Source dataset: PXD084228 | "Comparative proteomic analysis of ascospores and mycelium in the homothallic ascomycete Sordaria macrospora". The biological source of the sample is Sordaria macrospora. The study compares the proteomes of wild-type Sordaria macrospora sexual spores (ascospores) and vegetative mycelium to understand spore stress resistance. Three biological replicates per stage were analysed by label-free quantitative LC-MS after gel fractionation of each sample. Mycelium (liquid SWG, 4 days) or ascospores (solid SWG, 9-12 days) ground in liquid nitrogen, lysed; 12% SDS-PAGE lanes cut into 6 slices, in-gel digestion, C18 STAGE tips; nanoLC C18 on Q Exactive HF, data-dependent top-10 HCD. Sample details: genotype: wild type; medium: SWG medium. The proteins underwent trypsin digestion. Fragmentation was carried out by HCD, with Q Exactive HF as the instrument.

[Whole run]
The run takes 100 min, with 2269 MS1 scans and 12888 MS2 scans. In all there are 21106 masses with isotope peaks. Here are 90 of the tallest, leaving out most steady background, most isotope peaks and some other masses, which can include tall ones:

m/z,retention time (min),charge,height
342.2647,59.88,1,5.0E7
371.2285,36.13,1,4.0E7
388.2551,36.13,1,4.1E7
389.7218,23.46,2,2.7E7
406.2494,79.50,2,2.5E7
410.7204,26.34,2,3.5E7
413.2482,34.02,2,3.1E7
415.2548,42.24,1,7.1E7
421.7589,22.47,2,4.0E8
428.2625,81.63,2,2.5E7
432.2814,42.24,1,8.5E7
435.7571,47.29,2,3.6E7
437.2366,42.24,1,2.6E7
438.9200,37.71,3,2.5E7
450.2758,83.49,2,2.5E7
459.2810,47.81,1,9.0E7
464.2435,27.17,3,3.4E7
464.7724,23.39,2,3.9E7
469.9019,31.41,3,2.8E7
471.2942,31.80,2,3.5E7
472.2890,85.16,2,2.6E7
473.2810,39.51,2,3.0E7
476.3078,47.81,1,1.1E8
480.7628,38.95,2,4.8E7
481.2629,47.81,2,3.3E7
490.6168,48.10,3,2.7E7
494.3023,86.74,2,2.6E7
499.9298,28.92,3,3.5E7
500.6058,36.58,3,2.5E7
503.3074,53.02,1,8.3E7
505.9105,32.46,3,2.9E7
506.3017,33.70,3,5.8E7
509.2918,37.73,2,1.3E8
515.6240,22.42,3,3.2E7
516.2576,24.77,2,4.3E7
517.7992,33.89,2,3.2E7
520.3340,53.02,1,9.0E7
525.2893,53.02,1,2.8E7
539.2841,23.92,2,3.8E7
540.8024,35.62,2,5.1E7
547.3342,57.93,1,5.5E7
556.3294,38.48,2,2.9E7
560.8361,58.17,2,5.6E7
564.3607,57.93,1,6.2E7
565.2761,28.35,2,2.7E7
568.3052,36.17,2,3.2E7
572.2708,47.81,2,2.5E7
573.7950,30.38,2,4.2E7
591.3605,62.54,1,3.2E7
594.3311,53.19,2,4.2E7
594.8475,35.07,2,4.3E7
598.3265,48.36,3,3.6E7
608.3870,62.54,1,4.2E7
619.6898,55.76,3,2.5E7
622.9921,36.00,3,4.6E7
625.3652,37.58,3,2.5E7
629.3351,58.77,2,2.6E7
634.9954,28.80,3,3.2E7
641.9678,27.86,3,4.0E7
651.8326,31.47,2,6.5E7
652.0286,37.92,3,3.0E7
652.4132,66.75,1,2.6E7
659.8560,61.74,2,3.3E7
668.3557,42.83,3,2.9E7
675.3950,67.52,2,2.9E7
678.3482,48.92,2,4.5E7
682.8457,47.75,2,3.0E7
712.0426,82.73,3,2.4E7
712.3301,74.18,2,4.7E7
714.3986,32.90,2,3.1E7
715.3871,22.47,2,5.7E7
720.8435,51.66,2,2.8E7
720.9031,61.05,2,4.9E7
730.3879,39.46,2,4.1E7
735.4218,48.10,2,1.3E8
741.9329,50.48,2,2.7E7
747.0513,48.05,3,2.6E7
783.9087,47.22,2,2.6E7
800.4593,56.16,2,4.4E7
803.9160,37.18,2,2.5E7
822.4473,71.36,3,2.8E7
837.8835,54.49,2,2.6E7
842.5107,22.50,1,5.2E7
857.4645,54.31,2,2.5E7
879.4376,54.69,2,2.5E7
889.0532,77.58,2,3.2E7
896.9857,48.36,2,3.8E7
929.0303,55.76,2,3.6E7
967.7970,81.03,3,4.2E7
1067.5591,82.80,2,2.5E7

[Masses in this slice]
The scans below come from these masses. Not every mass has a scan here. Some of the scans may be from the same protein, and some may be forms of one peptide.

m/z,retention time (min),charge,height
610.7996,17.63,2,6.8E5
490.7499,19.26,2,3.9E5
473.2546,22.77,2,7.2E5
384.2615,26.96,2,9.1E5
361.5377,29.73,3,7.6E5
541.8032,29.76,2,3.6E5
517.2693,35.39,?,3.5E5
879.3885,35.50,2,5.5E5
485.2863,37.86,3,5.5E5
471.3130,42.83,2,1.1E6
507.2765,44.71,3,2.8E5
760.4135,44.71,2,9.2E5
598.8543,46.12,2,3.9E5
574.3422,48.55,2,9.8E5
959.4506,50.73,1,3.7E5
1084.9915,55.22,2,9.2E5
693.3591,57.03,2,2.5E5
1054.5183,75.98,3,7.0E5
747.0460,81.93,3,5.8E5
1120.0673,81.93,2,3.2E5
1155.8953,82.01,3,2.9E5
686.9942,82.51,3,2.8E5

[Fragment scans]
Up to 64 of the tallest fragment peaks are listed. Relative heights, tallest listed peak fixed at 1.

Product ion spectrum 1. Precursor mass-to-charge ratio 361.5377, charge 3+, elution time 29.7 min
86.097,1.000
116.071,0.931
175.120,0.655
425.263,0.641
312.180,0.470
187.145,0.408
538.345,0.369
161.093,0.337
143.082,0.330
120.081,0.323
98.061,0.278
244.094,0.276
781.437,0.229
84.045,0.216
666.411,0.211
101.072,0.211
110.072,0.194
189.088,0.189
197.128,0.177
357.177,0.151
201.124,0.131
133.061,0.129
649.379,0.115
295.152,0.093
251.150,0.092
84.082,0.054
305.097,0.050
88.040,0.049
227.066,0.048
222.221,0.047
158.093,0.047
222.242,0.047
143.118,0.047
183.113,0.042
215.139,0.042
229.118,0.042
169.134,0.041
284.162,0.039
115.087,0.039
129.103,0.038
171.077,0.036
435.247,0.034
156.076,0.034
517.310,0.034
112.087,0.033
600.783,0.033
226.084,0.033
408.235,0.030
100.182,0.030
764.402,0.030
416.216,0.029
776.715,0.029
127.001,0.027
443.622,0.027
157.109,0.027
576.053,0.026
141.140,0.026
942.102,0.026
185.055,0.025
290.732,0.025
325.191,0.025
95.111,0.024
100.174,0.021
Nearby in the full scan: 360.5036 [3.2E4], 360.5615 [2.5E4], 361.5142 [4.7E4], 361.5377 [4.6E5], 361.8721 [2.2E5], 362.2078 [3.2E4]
Peak assignments: imm(Q-NH3) at 84.045; imm(L/I) at 86.097; imm(D) at 88.040; imm(Q) at 101.072; imm(H) at 110.072; imm(R-NH3) at 112.087; y1-H2O at 157.109; y1-NH3 at 158.093; a2 at 161.093; b2-H2O at 171.077; y1 at 175.120; internal-TL-CO at 187.145; b2 at 189.088; internal-TL-H2O at 197.128; internal-LD-CO at 201.124; internal-TL at 215.139; internal-LD at 229.118; internal-DQ at 244.094; internal-LH at 251.150; b3-H2O at 284.162; y2-NH3 at 295.152; y2 at 312.180; y5-NH3²⁺ at 325.191; internal-LDQ at 357.177; y3-NH3 at 408.235; y3 at 425.263; y4 at 538.345; y5-NH3 at 649.379; y5 at 666.411; y6-NH3 at 764.402; y6 at 781.437
Putative peptide: STLDQILHR [99%]
From: Beta-lactamase-related domain-containing protein (SMACR_05655, A0A8S8ZLG5)

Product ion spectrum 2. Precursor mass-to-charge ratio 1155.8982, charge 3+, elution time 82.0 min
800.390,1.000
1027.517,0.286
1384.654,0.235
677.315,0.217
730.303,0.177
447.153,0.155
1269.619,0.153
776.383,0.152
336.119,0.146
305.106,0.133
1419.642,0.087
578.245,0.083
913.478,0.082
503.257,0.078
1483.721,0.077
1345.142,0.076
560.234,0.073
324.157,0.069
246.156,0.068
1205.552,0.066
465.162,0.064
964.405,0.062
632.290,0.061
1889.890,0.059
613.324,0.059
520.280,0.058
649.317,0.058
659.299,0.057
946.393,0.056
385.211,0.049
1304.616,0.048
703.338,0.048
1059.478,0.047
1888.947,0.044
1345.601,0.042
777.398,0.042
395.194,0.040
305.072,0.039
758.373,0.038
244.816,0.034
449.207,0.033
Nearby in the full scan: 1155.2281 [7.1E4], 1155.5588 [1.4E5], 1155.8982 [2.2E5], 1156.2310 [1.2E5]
Peak assignments: y2 at 246.156; internal-PPE at 324.157; internal-YGD at 336.119; internal-GDLV at 385.211; internal-PPEA at 395.194; b4-H2O at 447.153; b4 at 465.162; y4 at 503.257; b5-H2O at 560.234; b5 at 578.245; a6 at 649.317; b6-H2O at 659.299; b6 at 677.315; y6 at 703.338; b7-H2O at 758.373; b7 at 776.383; y7 at 800.390; y8 at 913.478; y9 at 1027.517
Putative peptide: EYGDLVVPPEAGYDFSIQVDLENLPAEQEAR picked at isotope +2 [80%]; or EYGDLVVPPEAGYDFSIQ(+0.98)VDLENLPAEQEAR picked at isotope +1 [10%]
The 1 Da shift has two readings: isotope or deamidation.
From: Arp2/3 complex 34 kDa subunit (SMACR_00432, A0A8S8ZUI1)

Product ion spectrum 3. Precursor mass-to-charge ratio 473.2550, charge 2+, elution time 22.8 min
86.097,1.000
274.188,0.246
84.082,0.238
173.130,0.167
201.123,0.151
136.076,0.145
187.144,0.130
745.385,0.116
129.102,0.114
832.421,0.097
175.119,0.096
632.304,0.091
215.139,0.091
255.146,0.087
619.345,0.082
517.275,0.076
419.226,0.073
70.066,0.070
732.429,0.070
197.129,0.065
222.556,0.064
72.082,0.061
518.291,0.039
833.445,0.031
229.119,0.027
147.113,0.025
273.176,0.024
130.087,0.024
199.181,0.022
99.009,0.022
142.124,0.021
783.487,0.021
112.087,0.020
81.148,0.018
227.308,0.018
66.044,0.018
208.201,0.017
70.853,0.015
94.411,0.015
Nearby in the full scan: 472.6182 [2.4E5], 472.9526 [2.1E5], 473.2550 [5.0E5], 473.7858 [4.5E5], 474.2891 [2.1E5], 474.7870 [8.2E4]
Peak assignments: imm(V) at 72.082; imm(L/I) at 86.097; imm(R-NH3) at 112.087; a2 at 173.130; y1 at 175.119; b2 at 201.123; internal-LD at 229.119; y2 at 274.188; y4 at 517.275; y5 at 632.304; y6 at 745.385; y7 at 832.421
Putative peptide: LSLDQDVR [99%]
From: Beta-lactamase-related domain-containing protein (SMACR_05655, A0A8S8ZLG5)

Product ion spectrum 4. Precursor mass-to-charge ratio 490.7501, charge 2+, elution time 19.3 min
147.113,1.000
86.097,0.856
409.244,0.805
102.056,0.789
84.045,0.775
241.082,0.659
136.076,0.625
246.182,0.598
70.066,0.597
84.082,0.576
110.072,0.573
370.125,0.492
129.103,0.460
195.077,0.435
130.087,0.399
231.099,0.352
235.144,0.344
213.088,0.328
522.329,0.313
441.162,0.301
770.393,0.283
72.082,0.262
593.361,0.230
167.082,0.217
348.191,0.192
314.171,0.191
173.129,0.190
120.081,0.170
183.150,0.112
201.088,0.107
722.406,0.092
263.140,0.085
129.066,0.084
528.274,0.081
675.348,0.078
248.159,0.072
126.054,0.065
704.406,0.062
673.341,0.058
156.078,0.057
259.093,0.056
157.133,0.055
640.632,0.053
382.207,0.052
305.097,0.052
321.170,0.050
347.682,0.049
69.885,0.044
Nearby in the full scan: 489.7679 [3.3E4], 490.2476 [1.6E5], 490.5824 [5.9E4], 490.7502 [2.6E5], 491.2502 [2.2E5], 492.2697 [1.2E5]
Peak assignments: imm(V) at 72.082; imm(E-H2O) at 84.045; imm(K-NH3) at 84.082; imm(L/I) at 86.097; a1 at 102.056; y1-H2O at 129.103; y1-NH3 at 130.087; imm(Y) at 136.076; y1 at 147.113; internal-EA at 201.088; a2 at 231.099; internal-YV-CO at 235.144; b2-H2O at 241.082; y2 at 246.182; b2 at 259.093; internal-YV at 263.140; internal-EAI at 314.171; internal-AIY at 348.191; b3-H2O at 370.125; y3 at 409.244; b4-H2O at 441.162; y4 at 522.329; y5 at 593.361; y6 at 722.406
Putative peptide: EEEAIYVK [99%]
From: Arp2/3 complex 34 kDa subunit (SMACR_00432, A0A8S8ZUI1)

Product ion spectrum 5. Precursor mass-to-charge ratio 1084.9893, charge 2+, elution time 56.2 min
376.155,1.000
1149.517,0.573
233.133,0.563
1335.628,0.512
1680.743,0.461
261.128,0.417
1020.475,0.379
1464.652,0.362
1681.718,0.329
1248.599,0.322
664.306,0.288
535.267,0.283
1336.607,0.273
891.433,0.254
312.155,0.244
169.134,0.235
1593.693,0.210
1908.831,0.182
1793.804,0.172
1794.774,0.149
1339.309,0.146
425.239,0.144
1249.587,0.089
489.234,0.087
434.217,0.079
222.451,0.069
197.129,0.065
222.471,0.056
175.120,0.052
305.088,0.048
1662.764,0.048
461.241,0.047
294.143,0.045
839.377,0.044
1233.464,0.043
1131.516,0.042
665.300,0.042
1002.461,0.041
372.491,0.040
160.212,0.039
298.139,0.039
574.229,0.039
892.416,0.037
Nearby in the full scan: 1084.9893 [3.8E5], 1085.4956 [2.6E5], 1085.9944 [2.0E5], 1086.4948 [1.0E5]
Peak assignments: -
Putative peptide: unidentified

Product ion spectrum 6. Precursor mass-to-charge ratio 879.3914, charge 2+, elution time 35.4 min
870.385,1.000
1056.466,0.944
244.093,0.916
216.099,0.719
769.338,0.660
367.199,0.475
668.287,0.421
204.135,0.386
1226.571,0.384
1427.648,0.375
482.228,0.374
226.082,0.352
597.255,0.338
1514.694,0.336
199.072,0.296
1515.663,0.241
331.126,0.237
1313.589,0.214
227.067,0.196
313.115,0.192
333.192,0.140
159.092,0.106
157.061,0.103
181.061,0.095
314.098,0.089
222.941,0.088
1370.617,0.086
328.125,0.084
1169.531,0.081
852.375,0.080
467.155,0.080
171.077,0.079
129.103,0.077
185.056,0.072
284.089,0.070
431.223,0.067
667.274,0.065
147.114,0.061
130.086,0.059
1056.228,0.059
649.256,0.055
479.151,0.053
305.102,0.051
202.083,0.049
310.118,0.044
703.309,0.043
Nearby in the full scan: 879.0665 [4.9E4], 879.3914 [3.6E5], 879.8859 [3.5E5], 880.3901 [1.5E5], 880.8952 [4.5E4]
Peak assignments: y1-H2O at 129.103; y1-NH3 at 130.086; y1 at 147.114; imm(W) at 159.092; internal-SGG at 202.083; y2 at 204.135; a2 at 216.099; b2-H2O at 226.082; b2-NH3 at 227.067; b2 at 244.093; b3-H2O at 313.115; b3-NH3 at 314.098; b3 at 331.126; y3 at 367.199; y4 at 482.228; y5 at 597.255; y6 at 668.287; y7 at 769.338; y8-H2O at 852.375; y8 at 870.385; y9 at 1056.466; y11 at 1226.571; y12 at 1313.589; y13 at 1370.617; y14 at 1427.648; y15 at 1514.694
Putative peptide: NESGGSGLWTTADDYGK [99%]
From: Beta-lactamase-related domain-containing protein (SMACR_05655, A0A8S8ZLG5)

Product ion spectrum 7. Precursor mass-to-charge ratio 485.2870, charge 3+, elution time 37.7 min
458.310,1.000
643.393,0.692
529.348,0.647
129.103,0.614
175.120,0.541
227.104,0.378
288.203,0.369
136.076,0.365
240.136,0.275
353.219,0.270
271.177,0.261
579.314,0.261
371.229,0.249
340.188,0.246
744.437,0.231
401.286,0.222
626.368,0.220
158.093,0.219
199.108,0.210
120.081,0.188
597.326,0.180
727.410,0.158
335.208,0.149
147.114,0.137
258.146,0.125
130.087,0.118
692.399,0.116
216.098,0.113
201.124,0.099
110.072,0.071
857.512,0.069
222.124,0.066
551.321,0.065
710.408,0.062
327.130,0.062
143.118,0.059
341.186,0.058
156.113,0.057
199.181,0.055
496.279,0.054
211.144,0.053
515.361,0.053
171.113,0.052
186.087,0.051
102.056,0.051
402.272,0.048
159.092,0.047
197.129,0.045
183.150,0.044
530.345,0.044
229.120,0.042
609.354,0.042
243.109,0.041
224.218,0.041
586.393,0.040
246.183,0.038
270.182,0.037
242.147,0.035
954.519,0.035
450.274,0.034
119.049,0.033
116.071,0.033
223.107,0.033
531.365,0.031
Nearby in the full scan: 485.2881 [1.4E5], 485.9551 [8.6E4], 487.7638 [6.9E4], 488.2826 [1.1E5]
Peak assignments: a1 at 102.056; internal-GI-CO at 143.118; y1-NH3 at 158.093; internal-GI at 171.113; y1 at 175.120; internal-LP-CO at 183.150; internal-NA at 186.087; internal-PE-CO at 199.108; internal-LP at 211.144; internal-TN at 216.098; internal-PE at 227.104; b2-H2O at 240.136; internal-NAG at 243.109; b2 at 258.146; y2-NH3 at 271.177; y2 at 288.203; internal-LPE at 340.188; b3-H2O at 353.219; b3 at 371.229; y3 at 401.286; b4-H2O at 450.274; y4 at 458.310; y5 at 529.348; b5-H2O at 579.314; b5 at 597.326; y6-NH3 at 626.368; y6 at 643.393; b6-H2O at 692.399; b6 at 710.408; y7-NH3 at 727.410; y7 at 744.437; y8 at 857.512
Putative peptide: EKLPELTNAGILR [99%]
From: Beta-lactamase-related domain-containing protein (SMACR_05655, A0A8S8ZLG5)

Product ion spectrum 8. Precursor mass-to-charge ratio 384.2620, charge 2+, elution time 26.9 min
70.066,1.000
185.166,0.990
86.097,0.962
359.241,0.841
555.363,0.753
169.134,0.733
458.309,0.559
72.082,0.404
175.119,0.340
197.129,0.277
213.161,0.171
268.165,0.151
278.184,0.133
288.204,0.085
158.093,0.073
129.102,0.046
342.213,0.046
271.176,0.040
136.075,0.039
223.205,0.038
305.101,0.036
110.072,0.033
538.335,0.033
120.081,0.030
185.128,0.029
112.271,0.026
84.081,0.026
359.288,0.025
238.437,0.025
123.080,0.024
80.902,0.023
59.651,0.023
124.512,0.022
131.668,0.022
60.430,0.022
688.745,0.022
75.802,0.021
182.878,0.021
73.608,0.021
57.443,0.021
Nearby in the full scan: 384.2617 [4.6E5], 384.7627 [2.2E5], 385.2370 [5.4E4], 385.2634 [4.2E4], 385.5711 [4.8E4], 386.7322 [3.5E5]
Peak assignments: imm(P) at 70.066; imm(V) at 72.082; imm(L/I) at 86.097; y1-NH3 at 158.093; internal-VP-CO at 169.134; y1 at 175.119; internal-AL at 185.128; a2 at 185.166; internal-VP at 197.129; b2 at 213.161; internal-PVA at 268.165; y2-NH3 at 271.176; y5²⁺ at 278.184; y2 at 288.204; y3-NH3 at 342.213; y3 at 359.241; y4 at 458.309; y5-NH3 at 538.335; y5 at 555.363
Putative peptide: LVPVALR [98%]
From: Beta-lactamase-related domain-containing protein (SMACR_05655, A0A8S8ZLG5)

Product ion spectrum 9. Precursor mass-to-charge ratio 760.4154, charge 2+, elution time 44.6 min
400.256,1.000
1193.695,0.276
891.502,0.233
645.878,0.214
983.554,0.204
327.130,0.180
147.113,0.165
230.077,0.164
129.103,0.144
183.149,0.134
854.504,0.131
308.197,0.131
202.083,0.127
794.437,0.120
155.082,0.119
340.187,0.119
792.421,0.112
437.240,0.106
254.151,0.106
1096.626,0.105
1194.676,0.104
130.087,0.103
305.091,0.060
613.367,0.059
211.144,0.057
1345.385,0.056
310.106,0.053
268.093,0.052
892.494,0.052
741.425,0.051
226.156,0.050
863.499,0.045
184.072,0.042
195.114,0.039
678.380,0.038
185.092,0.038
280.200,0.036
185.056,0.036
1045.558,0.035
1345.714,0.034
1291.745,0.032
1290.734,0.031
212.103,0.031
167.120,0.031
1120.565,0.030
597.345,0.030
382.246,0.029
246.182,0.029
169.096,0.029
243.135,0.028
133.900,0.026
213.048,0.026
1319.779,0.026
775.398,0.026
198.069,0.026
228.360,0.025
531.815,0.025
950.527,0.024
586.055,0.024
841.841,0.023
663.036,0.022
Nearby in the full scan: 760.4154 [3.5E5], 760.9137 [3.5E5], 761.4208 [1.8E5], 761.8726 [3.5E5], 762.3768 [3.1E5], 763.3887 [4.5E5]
Peak assignments: y1-H2O at 129.103; y1-NH3 at 130.087; y1 at 147.113; internal-PG at 155.082; internal-PP-CO at 167.120; internal-PL-CO at 183.149; internal-PP at 195.114; a2 at 202.083; internal-PL at 211.144; b2-NH3 at 213.048; b2 at 230.077; internal-LE at 243.135; y2 at 246.182; internal-VPG at 254.151; internal-PPL at 308.197; b3-NH3 at 310.106; b3 at 327.130; internal-PLE at 340.187; y4-H2O at 382.246; y4 at 400.256; internal-PPLE at 437.240; y11²⁺ at 597.345; y6 at 613.367; y12²⁺ at 645.878; internal-PPLELQ at 678.380; y7 at 741.425; y8 at 854.504; y9 at 983.554; y10 at 1096.626; b10 at 1120.565; y11 at 1193.695; y12 at 1290.734; y12 13C at 1291.745
Putative peptide: NDPPLELQNVPGVK [99%]
From: Arp2/3 complex 34 kDa subunit (SMACR_00432, A0A8S8ZUI1)

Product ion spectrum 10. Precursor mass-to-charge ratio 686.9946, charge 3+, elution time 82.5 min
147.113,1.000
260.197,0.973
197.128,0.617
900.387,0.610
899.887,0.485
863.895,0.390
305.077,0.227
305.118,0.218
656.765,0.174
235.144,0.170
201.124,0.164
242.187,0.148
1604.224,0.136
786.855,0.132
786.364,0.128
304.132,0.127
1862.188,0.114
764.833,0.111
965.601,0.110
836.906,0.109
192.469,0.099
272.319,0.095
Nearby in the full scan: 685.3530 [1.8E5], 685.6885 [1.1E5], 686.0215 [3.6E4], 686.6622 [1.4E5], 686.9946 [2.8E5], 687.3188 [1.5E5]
Peak assignments: -
Putative peptide: no confident match

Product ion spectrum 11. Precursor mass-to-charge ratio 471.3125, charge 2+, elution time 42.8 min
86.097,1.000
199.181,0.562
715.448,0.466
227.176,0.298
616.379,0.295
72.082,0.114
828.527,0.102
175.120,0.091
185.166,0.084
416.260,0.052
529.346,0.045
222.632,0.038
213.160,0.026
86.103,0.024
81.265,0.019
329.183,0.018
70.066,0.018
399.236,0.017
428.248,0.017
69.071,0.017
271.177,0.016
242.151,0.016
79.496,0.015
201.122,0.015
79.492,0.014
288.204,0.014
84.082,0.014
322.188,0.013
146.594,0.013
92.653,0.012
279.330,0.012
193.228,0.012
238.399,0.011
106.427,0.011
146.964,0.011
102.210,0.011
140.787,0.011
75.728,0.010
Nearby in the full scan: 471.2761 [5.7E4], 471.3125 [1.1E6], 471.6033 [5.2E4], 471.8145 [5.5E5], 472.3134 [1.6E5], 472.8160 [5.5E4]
Peak assignments: imm(V) at 72.082; imm(L/I) at 86.097; y1 at 175.120; internal-LV-CO at 185.166; a2 at 199.181; internal-SL at 201.122; internal-LV at 213.160; b2 at 227.176; internal-LQ at 242.151; y2-NH3 at 271.177; y2 at 288.204; internal-SLQ at 329.183; y3-NH3 at 399.236; y3 at 416.260; internal-VSLQ at 428.248; y4 at 529.346; y5 at 616.379; y6 at 715.448; y7 at 828.527
Putative peptide: ILVSLQIR [99%]
From: Arp2/3 complex 34 kDa subunit (SMACR_00432, A0A8S8ZUI1)

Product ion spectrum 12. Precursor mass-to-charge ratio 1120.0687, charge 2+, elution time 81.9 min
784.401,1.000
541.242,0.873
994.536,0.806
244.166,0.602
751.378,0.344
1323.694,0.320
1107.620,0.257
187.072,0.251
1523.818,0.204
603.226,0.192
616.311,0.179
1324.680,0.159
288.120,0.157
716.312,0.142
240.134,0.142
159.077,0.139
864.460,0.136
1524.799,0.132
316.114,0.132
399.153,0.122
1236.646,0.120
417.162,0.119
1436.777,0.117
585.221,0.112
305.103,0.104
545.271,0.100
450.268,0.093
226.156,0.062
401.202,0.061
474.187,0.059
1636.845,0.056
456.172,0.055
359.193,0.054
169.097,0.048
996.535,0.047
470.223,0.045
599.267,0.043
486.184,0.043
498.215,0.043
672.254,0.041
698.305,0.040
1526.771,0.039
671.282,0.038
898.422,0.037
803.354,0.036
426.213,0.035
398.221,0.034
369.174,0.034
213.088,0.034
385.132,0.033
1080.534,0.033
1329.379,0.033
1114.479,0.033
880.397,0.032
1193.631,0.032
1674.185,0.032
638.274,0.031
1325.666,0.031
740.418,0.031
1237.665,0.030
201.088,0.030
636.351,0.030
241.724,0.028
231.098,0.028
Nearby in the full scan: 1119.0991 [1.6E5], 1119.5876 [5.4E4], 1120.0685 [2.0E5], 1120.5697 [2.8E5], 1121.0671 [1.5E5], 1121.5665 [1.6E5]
Peak assignments: a2 at 159.077; internal-PA at 169.097; b2 at 187.072; internal-AE at 201.088; internal-DP at 213.088; y2-H2O at 226.156; internal-ET at 231.098; internal-PAA at 240.134; y2 at 244.166; a3 at 288.120; b3 at 316.114; y3 at 359.193; b4-H2O at 399.153; internal-TGEL at 401.202; b4 at 417.162; internal-PAAW at 426.213; internal-PIPAA at 450.268; b5-H2O at 456.172; b5 at 474.187; internal-PAAWD at 541.242; y4 at 545.271; b6-H2O at 585.221; b6 at 603.226; y5 at 616.311; internal-PIPAAW at 636.351; b7-H2O at 698.305; b7 at 716.312; y7 at 784.401; b9-H2O at 898.422; y9 at 994.536; y10 at 1107.620; y12 at 1323.694; y13 at 1436.777; y14 at 1523.818
Putative peptide: DAETGELSLSELPIPAAWDPK [99%]
From: Beta-lactamase-related domain-containing protein (SMACR_05655, A0A8S8ZLG5)

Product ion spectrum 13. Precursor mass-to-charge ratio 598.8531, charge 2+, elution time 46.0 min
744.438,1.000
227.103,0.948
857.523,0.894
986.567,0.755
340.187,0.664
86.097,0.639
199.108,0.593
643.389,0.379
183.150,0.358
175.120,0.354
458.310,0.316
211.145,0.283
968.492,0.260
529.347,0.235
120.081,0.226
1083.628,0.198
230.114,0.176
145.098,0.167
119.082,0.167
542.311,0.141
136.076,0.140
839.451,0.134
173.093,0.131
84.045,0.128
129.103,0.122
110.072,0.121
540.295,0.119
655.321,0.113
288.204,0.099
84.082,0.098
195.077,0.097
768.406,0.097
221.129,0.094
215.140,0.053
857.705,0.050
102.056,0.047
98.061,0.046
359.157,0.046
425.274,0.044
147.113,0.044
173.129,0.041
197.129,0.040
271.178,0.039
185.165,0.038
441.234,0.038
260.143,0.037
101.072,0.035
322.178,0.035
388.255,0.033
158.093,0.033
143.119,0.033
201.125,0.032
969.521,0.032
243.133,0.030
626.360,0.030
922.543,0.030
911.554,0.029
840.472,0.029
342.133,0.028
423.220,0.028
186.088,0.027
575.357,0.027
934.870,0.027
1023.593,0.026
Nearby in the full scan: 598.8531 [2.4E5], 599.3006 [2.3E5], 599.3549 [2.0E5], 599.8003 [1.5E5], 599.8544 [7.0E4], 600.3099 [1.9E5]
Relative to scan 7, this peptide measures about 257.15 Da lighter. The peaks in common include that scan's y1, y2, y4, y5, y6, y7 and y8. Moved by the same mass: scan 7's b5 to 340.187 (b3 here).
Peak assignments: imm(E-H2O) at 84.045; imm(L/I) at 86.097; imm(E) at 102.056; y1-NH3 at 158.093; y1 at 175.120; a2 at 183.150; internal-NA at 186.088; internal-LT-H2O at 197.129; internal-PE-CO at 199.108; b2 at 211.145; internal-LT at 215.140; internal-PE at 227.103; internal-EL at 243.133; y2-NH3 at 271.178; y2 at 288.204; b3-H2O at 322.178; b3 at 340.187; internal-PELT at 441.234; y4 at 458.310; y5 at 529.347; y10²⁺ at 542.311; y6-NH3 at 626.360; y6 at 643.389; y7 at 744.438; y8 at 857.523; y9 at 986.567; y10 at 1083.628
Putative peptide: LPELTNAGILR [99%]
From: Beta-lactamase-related domain-containing protein (SMACR_05655, A0A8S8ZLG5)

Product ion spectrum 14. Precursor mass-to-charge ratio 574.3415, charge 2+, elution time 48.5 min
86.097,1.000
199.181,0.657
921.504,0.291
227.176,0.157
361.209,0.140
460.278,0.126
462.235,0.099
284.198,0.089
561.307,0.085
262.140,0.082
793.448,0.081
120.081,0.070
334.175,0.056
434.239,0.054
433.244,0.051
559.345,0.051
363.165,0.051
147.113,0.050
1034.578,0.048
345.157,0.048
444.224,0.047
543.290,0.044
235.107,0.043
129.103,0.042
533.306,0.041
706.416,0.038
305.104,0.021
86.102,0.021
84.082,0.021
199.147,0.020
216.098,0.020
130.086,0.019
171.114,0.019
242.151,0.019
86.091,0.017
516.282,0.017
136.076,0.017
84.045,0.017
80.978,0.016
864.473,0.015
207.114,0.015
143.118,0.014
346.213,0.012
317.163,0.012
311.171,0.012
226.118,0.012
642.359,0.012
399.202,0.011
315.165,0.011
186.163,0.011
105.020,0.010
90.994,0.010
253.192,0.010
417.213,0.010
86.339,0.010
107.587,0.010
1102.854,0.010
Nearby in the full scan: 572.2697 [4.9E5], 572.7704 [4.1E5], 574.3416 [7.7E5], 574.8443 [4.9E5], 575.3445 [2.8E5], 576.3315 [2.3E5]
Peak assignments: imm(K-NH3) at 84.082; imm(L/I) at 86.097; imm(F) at 120.081; y1-H2O at 129.103; y1-NH3 at 130.086; internal-LG-CO at 143.118; y1 at 147.113; internal-LG at 171.114; a2 at 199.181; internal-SF-CO at 207.114; internal-GAS at 216.098; b2 at 227.176; internal-SF at 235.107; internal-LGA at 242.151; y2 at 262.140; b3 at 284.198; internal-SFV at 334.175; internal-FVV at 346.213; y3 at 361.209; internal-GASF at 363.165; internal-SFVV at 433.244; y4 at 460.278; y5 at 559.345; y6 at 706.416; y7 at 793.448; y9 at 921.504
Putative peptide: LLGASFVVVDK [99%]
From: Beta-lactamase-related domain-containing protein (SMACR_05655, A0A8S8ZLG5)

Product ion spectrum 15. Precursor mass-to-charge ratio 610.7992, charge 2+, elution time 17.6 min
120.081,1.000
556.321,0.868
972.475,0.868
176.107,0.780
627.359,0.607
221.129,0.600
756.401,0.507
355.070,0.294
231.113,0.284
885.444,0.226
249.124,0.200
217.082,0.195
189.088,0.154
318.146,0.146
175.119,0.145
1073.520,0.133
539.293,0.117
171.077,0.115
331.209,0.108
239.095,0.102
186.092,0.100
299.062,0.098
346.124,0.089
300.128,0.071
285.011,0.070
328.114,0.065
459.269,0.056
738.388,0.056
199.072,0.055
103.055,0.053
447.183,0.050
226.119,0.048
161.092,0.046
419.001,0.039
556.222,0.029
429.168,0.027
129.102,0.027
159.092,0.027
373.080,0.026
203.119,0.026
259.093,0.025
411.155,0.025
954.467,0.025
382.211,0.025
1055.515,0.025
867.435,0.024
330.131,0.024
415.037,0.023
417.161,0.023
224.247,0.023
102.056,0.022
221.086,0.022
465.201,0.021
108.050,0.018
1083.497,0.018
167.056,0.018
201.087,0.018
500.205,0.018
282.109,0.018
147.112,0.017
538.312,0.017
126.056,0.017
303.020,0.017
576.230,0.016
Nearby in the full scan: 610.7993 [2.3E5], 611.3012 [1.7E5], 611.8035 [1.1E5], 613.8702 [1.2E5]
Peak assignments: imm(E) at 102.056; imm(F) at 120.081; internal-TS-CO at 161.092; internal-TS-H2O at 171.077; y1 at 175.119; internal-TS at 189.088; internal-SE-H2O at 199.072; internal-EA at 201.087; internal-SE at 217.082; a2 at 221.129; internal-PQ at 226.119; b2-H2O at 231.113; b2 at 249.124; internal-EE at 259.093; b3-H2O at 318.146; internal-SEE-H2O at 328.114; internal-EEA at 330.131; y3 at 331.209; internal-SEE at 346.124; internal-PQGV at 382.211; internal-SEEA at 417.161; y4 at 459.269; b4 at 465.201; y5-NH3 at 539.293; y5 at 556.321; b5-H2O at 576.230; y6 at 627.359; y7-H2O at 738.388; y7 at 756.401; y8-H2O at 867.435; y8 at 885.444; y9-H2O at 954.467; y9 at 972.475; y10-H2O at 1055.515; y10 at 1073.520
Putative peptide: FTSEEAPQGVR [99%]
From: Arp2/3 complex 34 kDa subunit (SMACR_00432, A0A8S8ZUI1)

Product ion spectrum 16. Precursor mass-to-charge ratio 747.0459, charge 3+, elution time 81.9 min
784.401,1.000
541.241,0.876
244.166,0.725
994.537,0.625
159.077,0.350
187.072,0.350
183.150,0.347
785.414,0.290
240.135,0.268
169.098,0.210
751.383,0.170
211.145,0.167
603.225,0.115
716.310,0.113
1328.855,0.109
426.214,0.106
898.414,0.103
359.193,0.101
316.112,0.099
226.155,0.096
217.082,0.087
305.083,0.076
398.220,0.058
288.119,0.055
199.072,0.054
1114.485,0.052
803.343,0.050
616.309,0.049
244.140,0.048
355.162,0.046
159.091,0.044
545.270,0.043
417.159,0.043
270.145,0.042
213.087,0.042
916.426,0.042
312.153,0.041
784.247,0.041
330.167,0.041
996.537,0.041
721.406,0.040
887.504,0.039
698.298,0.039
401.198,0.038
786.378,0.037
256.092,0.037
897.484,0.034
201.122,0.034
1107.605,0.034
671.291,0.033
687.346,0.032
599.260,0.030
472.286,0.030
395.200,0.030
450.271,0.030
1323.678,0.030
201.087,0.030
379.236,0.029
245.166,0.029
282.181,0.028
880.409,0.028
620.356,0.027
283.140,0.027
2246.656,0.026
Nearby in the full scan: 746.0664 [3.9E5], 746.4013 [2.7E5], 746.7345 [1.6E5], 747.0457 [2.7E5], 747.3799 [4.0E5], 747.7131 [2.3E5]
Same neutral mass as scan 12, in a different charge state and at about the same time. Recurring here: scan 12's b6, b7, y2, y3, y4, y5, y7 and y9.
Peak assignments: a2 at 159.077; imm(W) at 159.091; internal-PA at 169.098; internal-LP-CO at 183.150; b2 at 187.072; internal-SE-H2O at 199.072; internal-AE at 201.087; internal-LS at 201.122; internal-LP at 211.145; internal-DP at 213.087; internal-SE at 217.082; y2-H2O at 226.155; internal-PAA at 240.135; y2 at 244.166; internal-IPA at 282.181; a3 at 288.119; internal-ELS-H2O at 312.153; b3 at 316.112; internal-ELS at 330.167; y3 at 359.193; internal-PIPA at 379.236; b4 at 417.159; internal-PAAW at 426.214; internal-PIPAA at 450.271; internal-PAAWD at 541.241; y4 at 545.270; b6 at 603.225; y5 at 616.309; y6 at 687.346; b7-H2O at 698.298; b7 at 716.310; y7 at 784.401; b8 at 803.343; y8 at 897.484; b9-H2O at 898.414; b9 at 916.426; y9 at 994.537; b11-H2O at 1114.485
Putative peptide: DAETGELSLSELPIPAAWDPK [99%]
From: Beta-lactamase-related domain-containing protein (SMACR_05655, A0A8S8ZLG5)

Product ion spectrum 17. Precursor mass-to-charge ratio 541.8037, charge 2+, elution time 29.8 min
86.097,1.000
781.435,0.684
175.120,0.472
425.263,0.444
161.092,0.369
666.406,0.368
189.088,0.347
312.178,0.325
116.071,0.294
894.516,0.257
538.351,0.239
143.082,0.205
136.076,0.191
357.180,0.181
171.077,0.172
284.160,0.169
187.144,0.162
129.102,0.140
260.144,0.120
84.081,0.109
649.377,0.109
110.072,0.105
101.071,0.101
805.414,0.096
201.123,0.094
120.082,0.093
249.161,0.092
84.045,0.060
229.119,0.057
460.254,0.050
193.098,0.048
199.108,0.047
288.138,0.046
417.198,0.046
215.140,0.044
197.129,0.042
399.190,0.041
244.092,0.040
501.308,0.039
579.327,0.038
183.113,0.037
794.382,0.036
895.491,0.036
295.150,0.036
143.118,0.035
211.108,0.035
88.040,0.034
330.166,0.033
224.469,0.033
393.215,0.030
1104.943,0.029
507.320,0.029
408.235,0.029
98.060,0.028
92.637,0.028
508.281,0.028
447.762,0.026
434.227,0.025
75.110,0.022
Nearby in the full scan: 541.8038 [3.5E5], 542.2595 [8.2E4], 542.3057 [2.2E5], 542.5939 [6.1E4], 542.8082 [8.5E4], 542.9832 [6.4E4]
Same neutral mass as scan 1, in a different charge state and at about the same time. Shared peaks include that scan's b2, y1, y2, y3, y4, y5 and y6.
Peak assignments: imm(Q-NH3) at 84.045; imm(L/I) at 86.097; imm(D) at 88.040; imm(Q) at 101.071; imm(H) at 110.072; a2 at 161.092; b2-H2O at 171.077; y1 at 175.120; internal-TL-CO at 187.144; b2 at 189.088; internal-TL-H2O at 197.129; internal-LD-CO at 201.123; internal-TL at 215.140; internal-LD at 229.119; internal-DQ at 244.092; b3-H2O at 284.160; y2-NH3 at 295.150; y2 at 312.178; internal-TLD at 330.166; internal-LDQ at 357.180; b4-H2O at 399.190; y3-NH3 at 408.235; b4 at 417.198; y3 at 425.263; y7²⁺ at 447.762; y4 at 538.351; y5-NH3 at 649.377; y5 at 666.406; y6 at 781.435; y7 at 894.516
Putative peptide: STLDQILHR [99%]
From: Beta-lactamase-related domain-containing protein (SMACR_05655, A0A8S8ZLG5)

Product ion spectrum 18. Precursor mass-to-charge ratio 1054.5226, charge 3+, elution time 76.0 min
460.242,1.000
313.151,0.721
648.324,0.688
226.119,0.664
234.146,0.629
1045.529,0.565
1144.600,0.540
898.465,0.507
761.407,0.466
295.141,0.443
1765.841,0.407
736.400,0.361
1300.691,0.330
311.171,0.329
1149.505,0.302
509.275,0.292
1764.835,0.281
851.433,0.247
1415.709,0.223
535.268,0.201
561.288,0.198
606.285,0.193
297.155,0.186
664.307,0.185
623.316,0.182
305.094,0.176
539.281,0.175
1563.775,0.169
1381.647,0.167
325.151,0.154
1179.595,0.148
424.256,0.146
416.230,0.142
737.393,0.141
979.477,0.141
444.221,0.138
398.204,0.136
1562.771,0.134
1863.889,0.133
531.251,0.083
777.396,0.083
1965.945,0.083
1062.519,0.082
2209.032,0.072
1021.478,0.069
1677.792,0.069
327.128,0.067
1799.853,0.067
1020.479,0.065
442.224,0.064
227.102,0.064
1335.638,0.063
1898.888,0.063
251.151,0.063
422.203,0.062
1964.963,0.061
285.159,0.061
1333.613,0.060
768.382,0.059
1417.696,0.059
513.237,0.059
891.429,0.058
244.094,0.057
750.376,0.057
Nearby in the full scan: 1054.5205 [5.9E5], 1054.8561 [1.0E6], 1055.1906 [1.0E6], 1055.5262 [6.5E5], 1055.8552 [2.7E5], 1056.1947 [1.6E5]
Peak assignments: internal-APG at 226.119; internal-PE at 227.102; y2 at 234.146; internal-DQ at 244.094; internal-HI at 251.151; internal-APGA at 297.155; internal-PVN at 311.171; internal-PGAS at 313.151; internal-SPVN at 398.204; a5 at 416.230; internal-PVNI at 424.256; y4-H2O at 442.224; b5 at 444.221; y4 at 460.242; internal-PGASPV at 509.275; b6-H2O at 513.237; b6 at 531.251; internal-PVNID at 539.281; y5 at 561.288; y6 at 648.324; y7 at 761.407; y8 at 898.465; y9 at 1045.529; y10 at 1144.600; b12-H2O at 1179.595; y12 at 1300.691; y13 at 1415.709; y14 at 1562.771; y14 13C at 1563.775; y15 at 1677.792; y16 at 1764.835; y16 13C at 1765.841; y17 at 1863.889; y18 at 1964.963
Putative peptide: FAPGASPVNIDQTVSDFDGVVFHISTPESK [99%]
From: Arp2/3 complex 34 kDa subunit (SMACR_00432, A0A8S8ZUI1)
Probable second peptide in the scan: ANGVPLFSSHMIDLSEESVEENIETC(+57.02)VR (3+), giving y4 at 535.268; y5 at 664.307; y6 at 777.396; y7 at 891.429; y8 at 1020.479

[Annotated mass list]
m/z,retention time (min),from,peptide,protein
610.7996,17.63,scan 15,FTSEEAPQGVR,Arp2/3 complex 34 kDa subunit (A0A8S8ZUI1)
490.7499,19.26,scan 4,EEEAIYVK,Arp2/3 complex 34 kDa subunit (A0A8S8ZUI1)
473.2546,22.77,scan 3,LSLDQDVR,Beta-lactamase-related domain-containing protein (A0A8S8ZLG5)
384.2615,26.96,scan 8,LVPVALR,Beta-lactamase-related domain-containing protein (A0A8S8ZLG5)
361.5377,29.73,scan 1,STLDQILHR,Beta-lactamase-related domain-containing protein (A0A8S8ZLG5)
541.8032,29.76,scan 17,STLDQILHR,Beta-lactamase-related domain-containing protein (A0A8S8ZLG5)
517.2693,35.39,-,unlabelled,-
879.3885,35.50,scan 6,NESGGSGLWTTADDYGK,Beta-lactamase-related domain-containing protein (A0A8S8ZLG5)
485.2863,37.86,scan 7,EKLPELTNAGILR,Beta-lactamase-related domain-containing protein (A0A8S8ZLG5)
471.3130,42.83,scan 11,ILVSLQIR,Arp2/3 complex 34 kDa subunit (A0A8S8ZUI1)
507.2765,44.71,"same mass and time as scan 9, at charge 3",NDPPLELQNVPGVK,Arp2/3 complex 34 kDa subunit (A0A8S8ZUI1)
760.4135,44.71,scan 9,NDPPLELQNVPGVK,Arp2/3 complex 34 kDa subunit (A0A8S8ZUI1)
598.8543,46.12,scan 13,LPELTNAGILR,Beta-lactamase-related domain-containing protein (A0A8S8ZLG5)
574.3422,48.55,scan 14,LLGASFVVVDK,Beta-lactamase-related domain-containing protein (A0A8S8ZLG5)
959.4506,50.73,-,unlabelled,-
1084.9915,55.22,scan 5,unlabelled,-
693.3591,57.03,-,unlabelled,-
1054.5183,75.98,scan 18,FAPGASPVNIDQTVSDFDGVVFHISTPESK,Arp2/3 complex 34 kDa subunit (A0A8S8ZUI1)
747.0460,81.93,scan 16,DAETGELSLSELPIPAAWDPK,Beta-lactamase-related domain-containing protein (A0A8S8ZLG5)
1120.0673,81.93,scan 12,DAETGELSLSELPIPAAWDPK,Beta-lactamase-related domain-containing protein (A0A8S8ZLG5)
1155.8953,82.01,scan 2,EYGDLVVPPEAGYDFSIQVDLENLPAEQEAR picked at isotope +2 (uncertain),Arp2/3 complex 34 kDa subunit (A0A8S8ZUI1)
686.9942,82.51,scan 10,unlabelled,-

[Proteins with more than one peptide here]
- Scans 1, 3, 6, 7, 8, 12, 13, 14, 16 and 17: 8 peptides of Beta-lactamase-related domain-containing protein (SMACR_05655, A0A8S8ZLG5). These scans cover residues 5-13, 27-37, 90-110 and 251-295 of its 437 residues.
- Scans 2, 4, 9, 11, 15 and 18: 6 peptides of Arp2/3 complex 34 kDa subunit (SMACR_00432, A0A8S8ZUI1). These scans cover residues 19-48, 51-58, 75-105, 141-151, 163-170 and 218-231 of its 319 residues.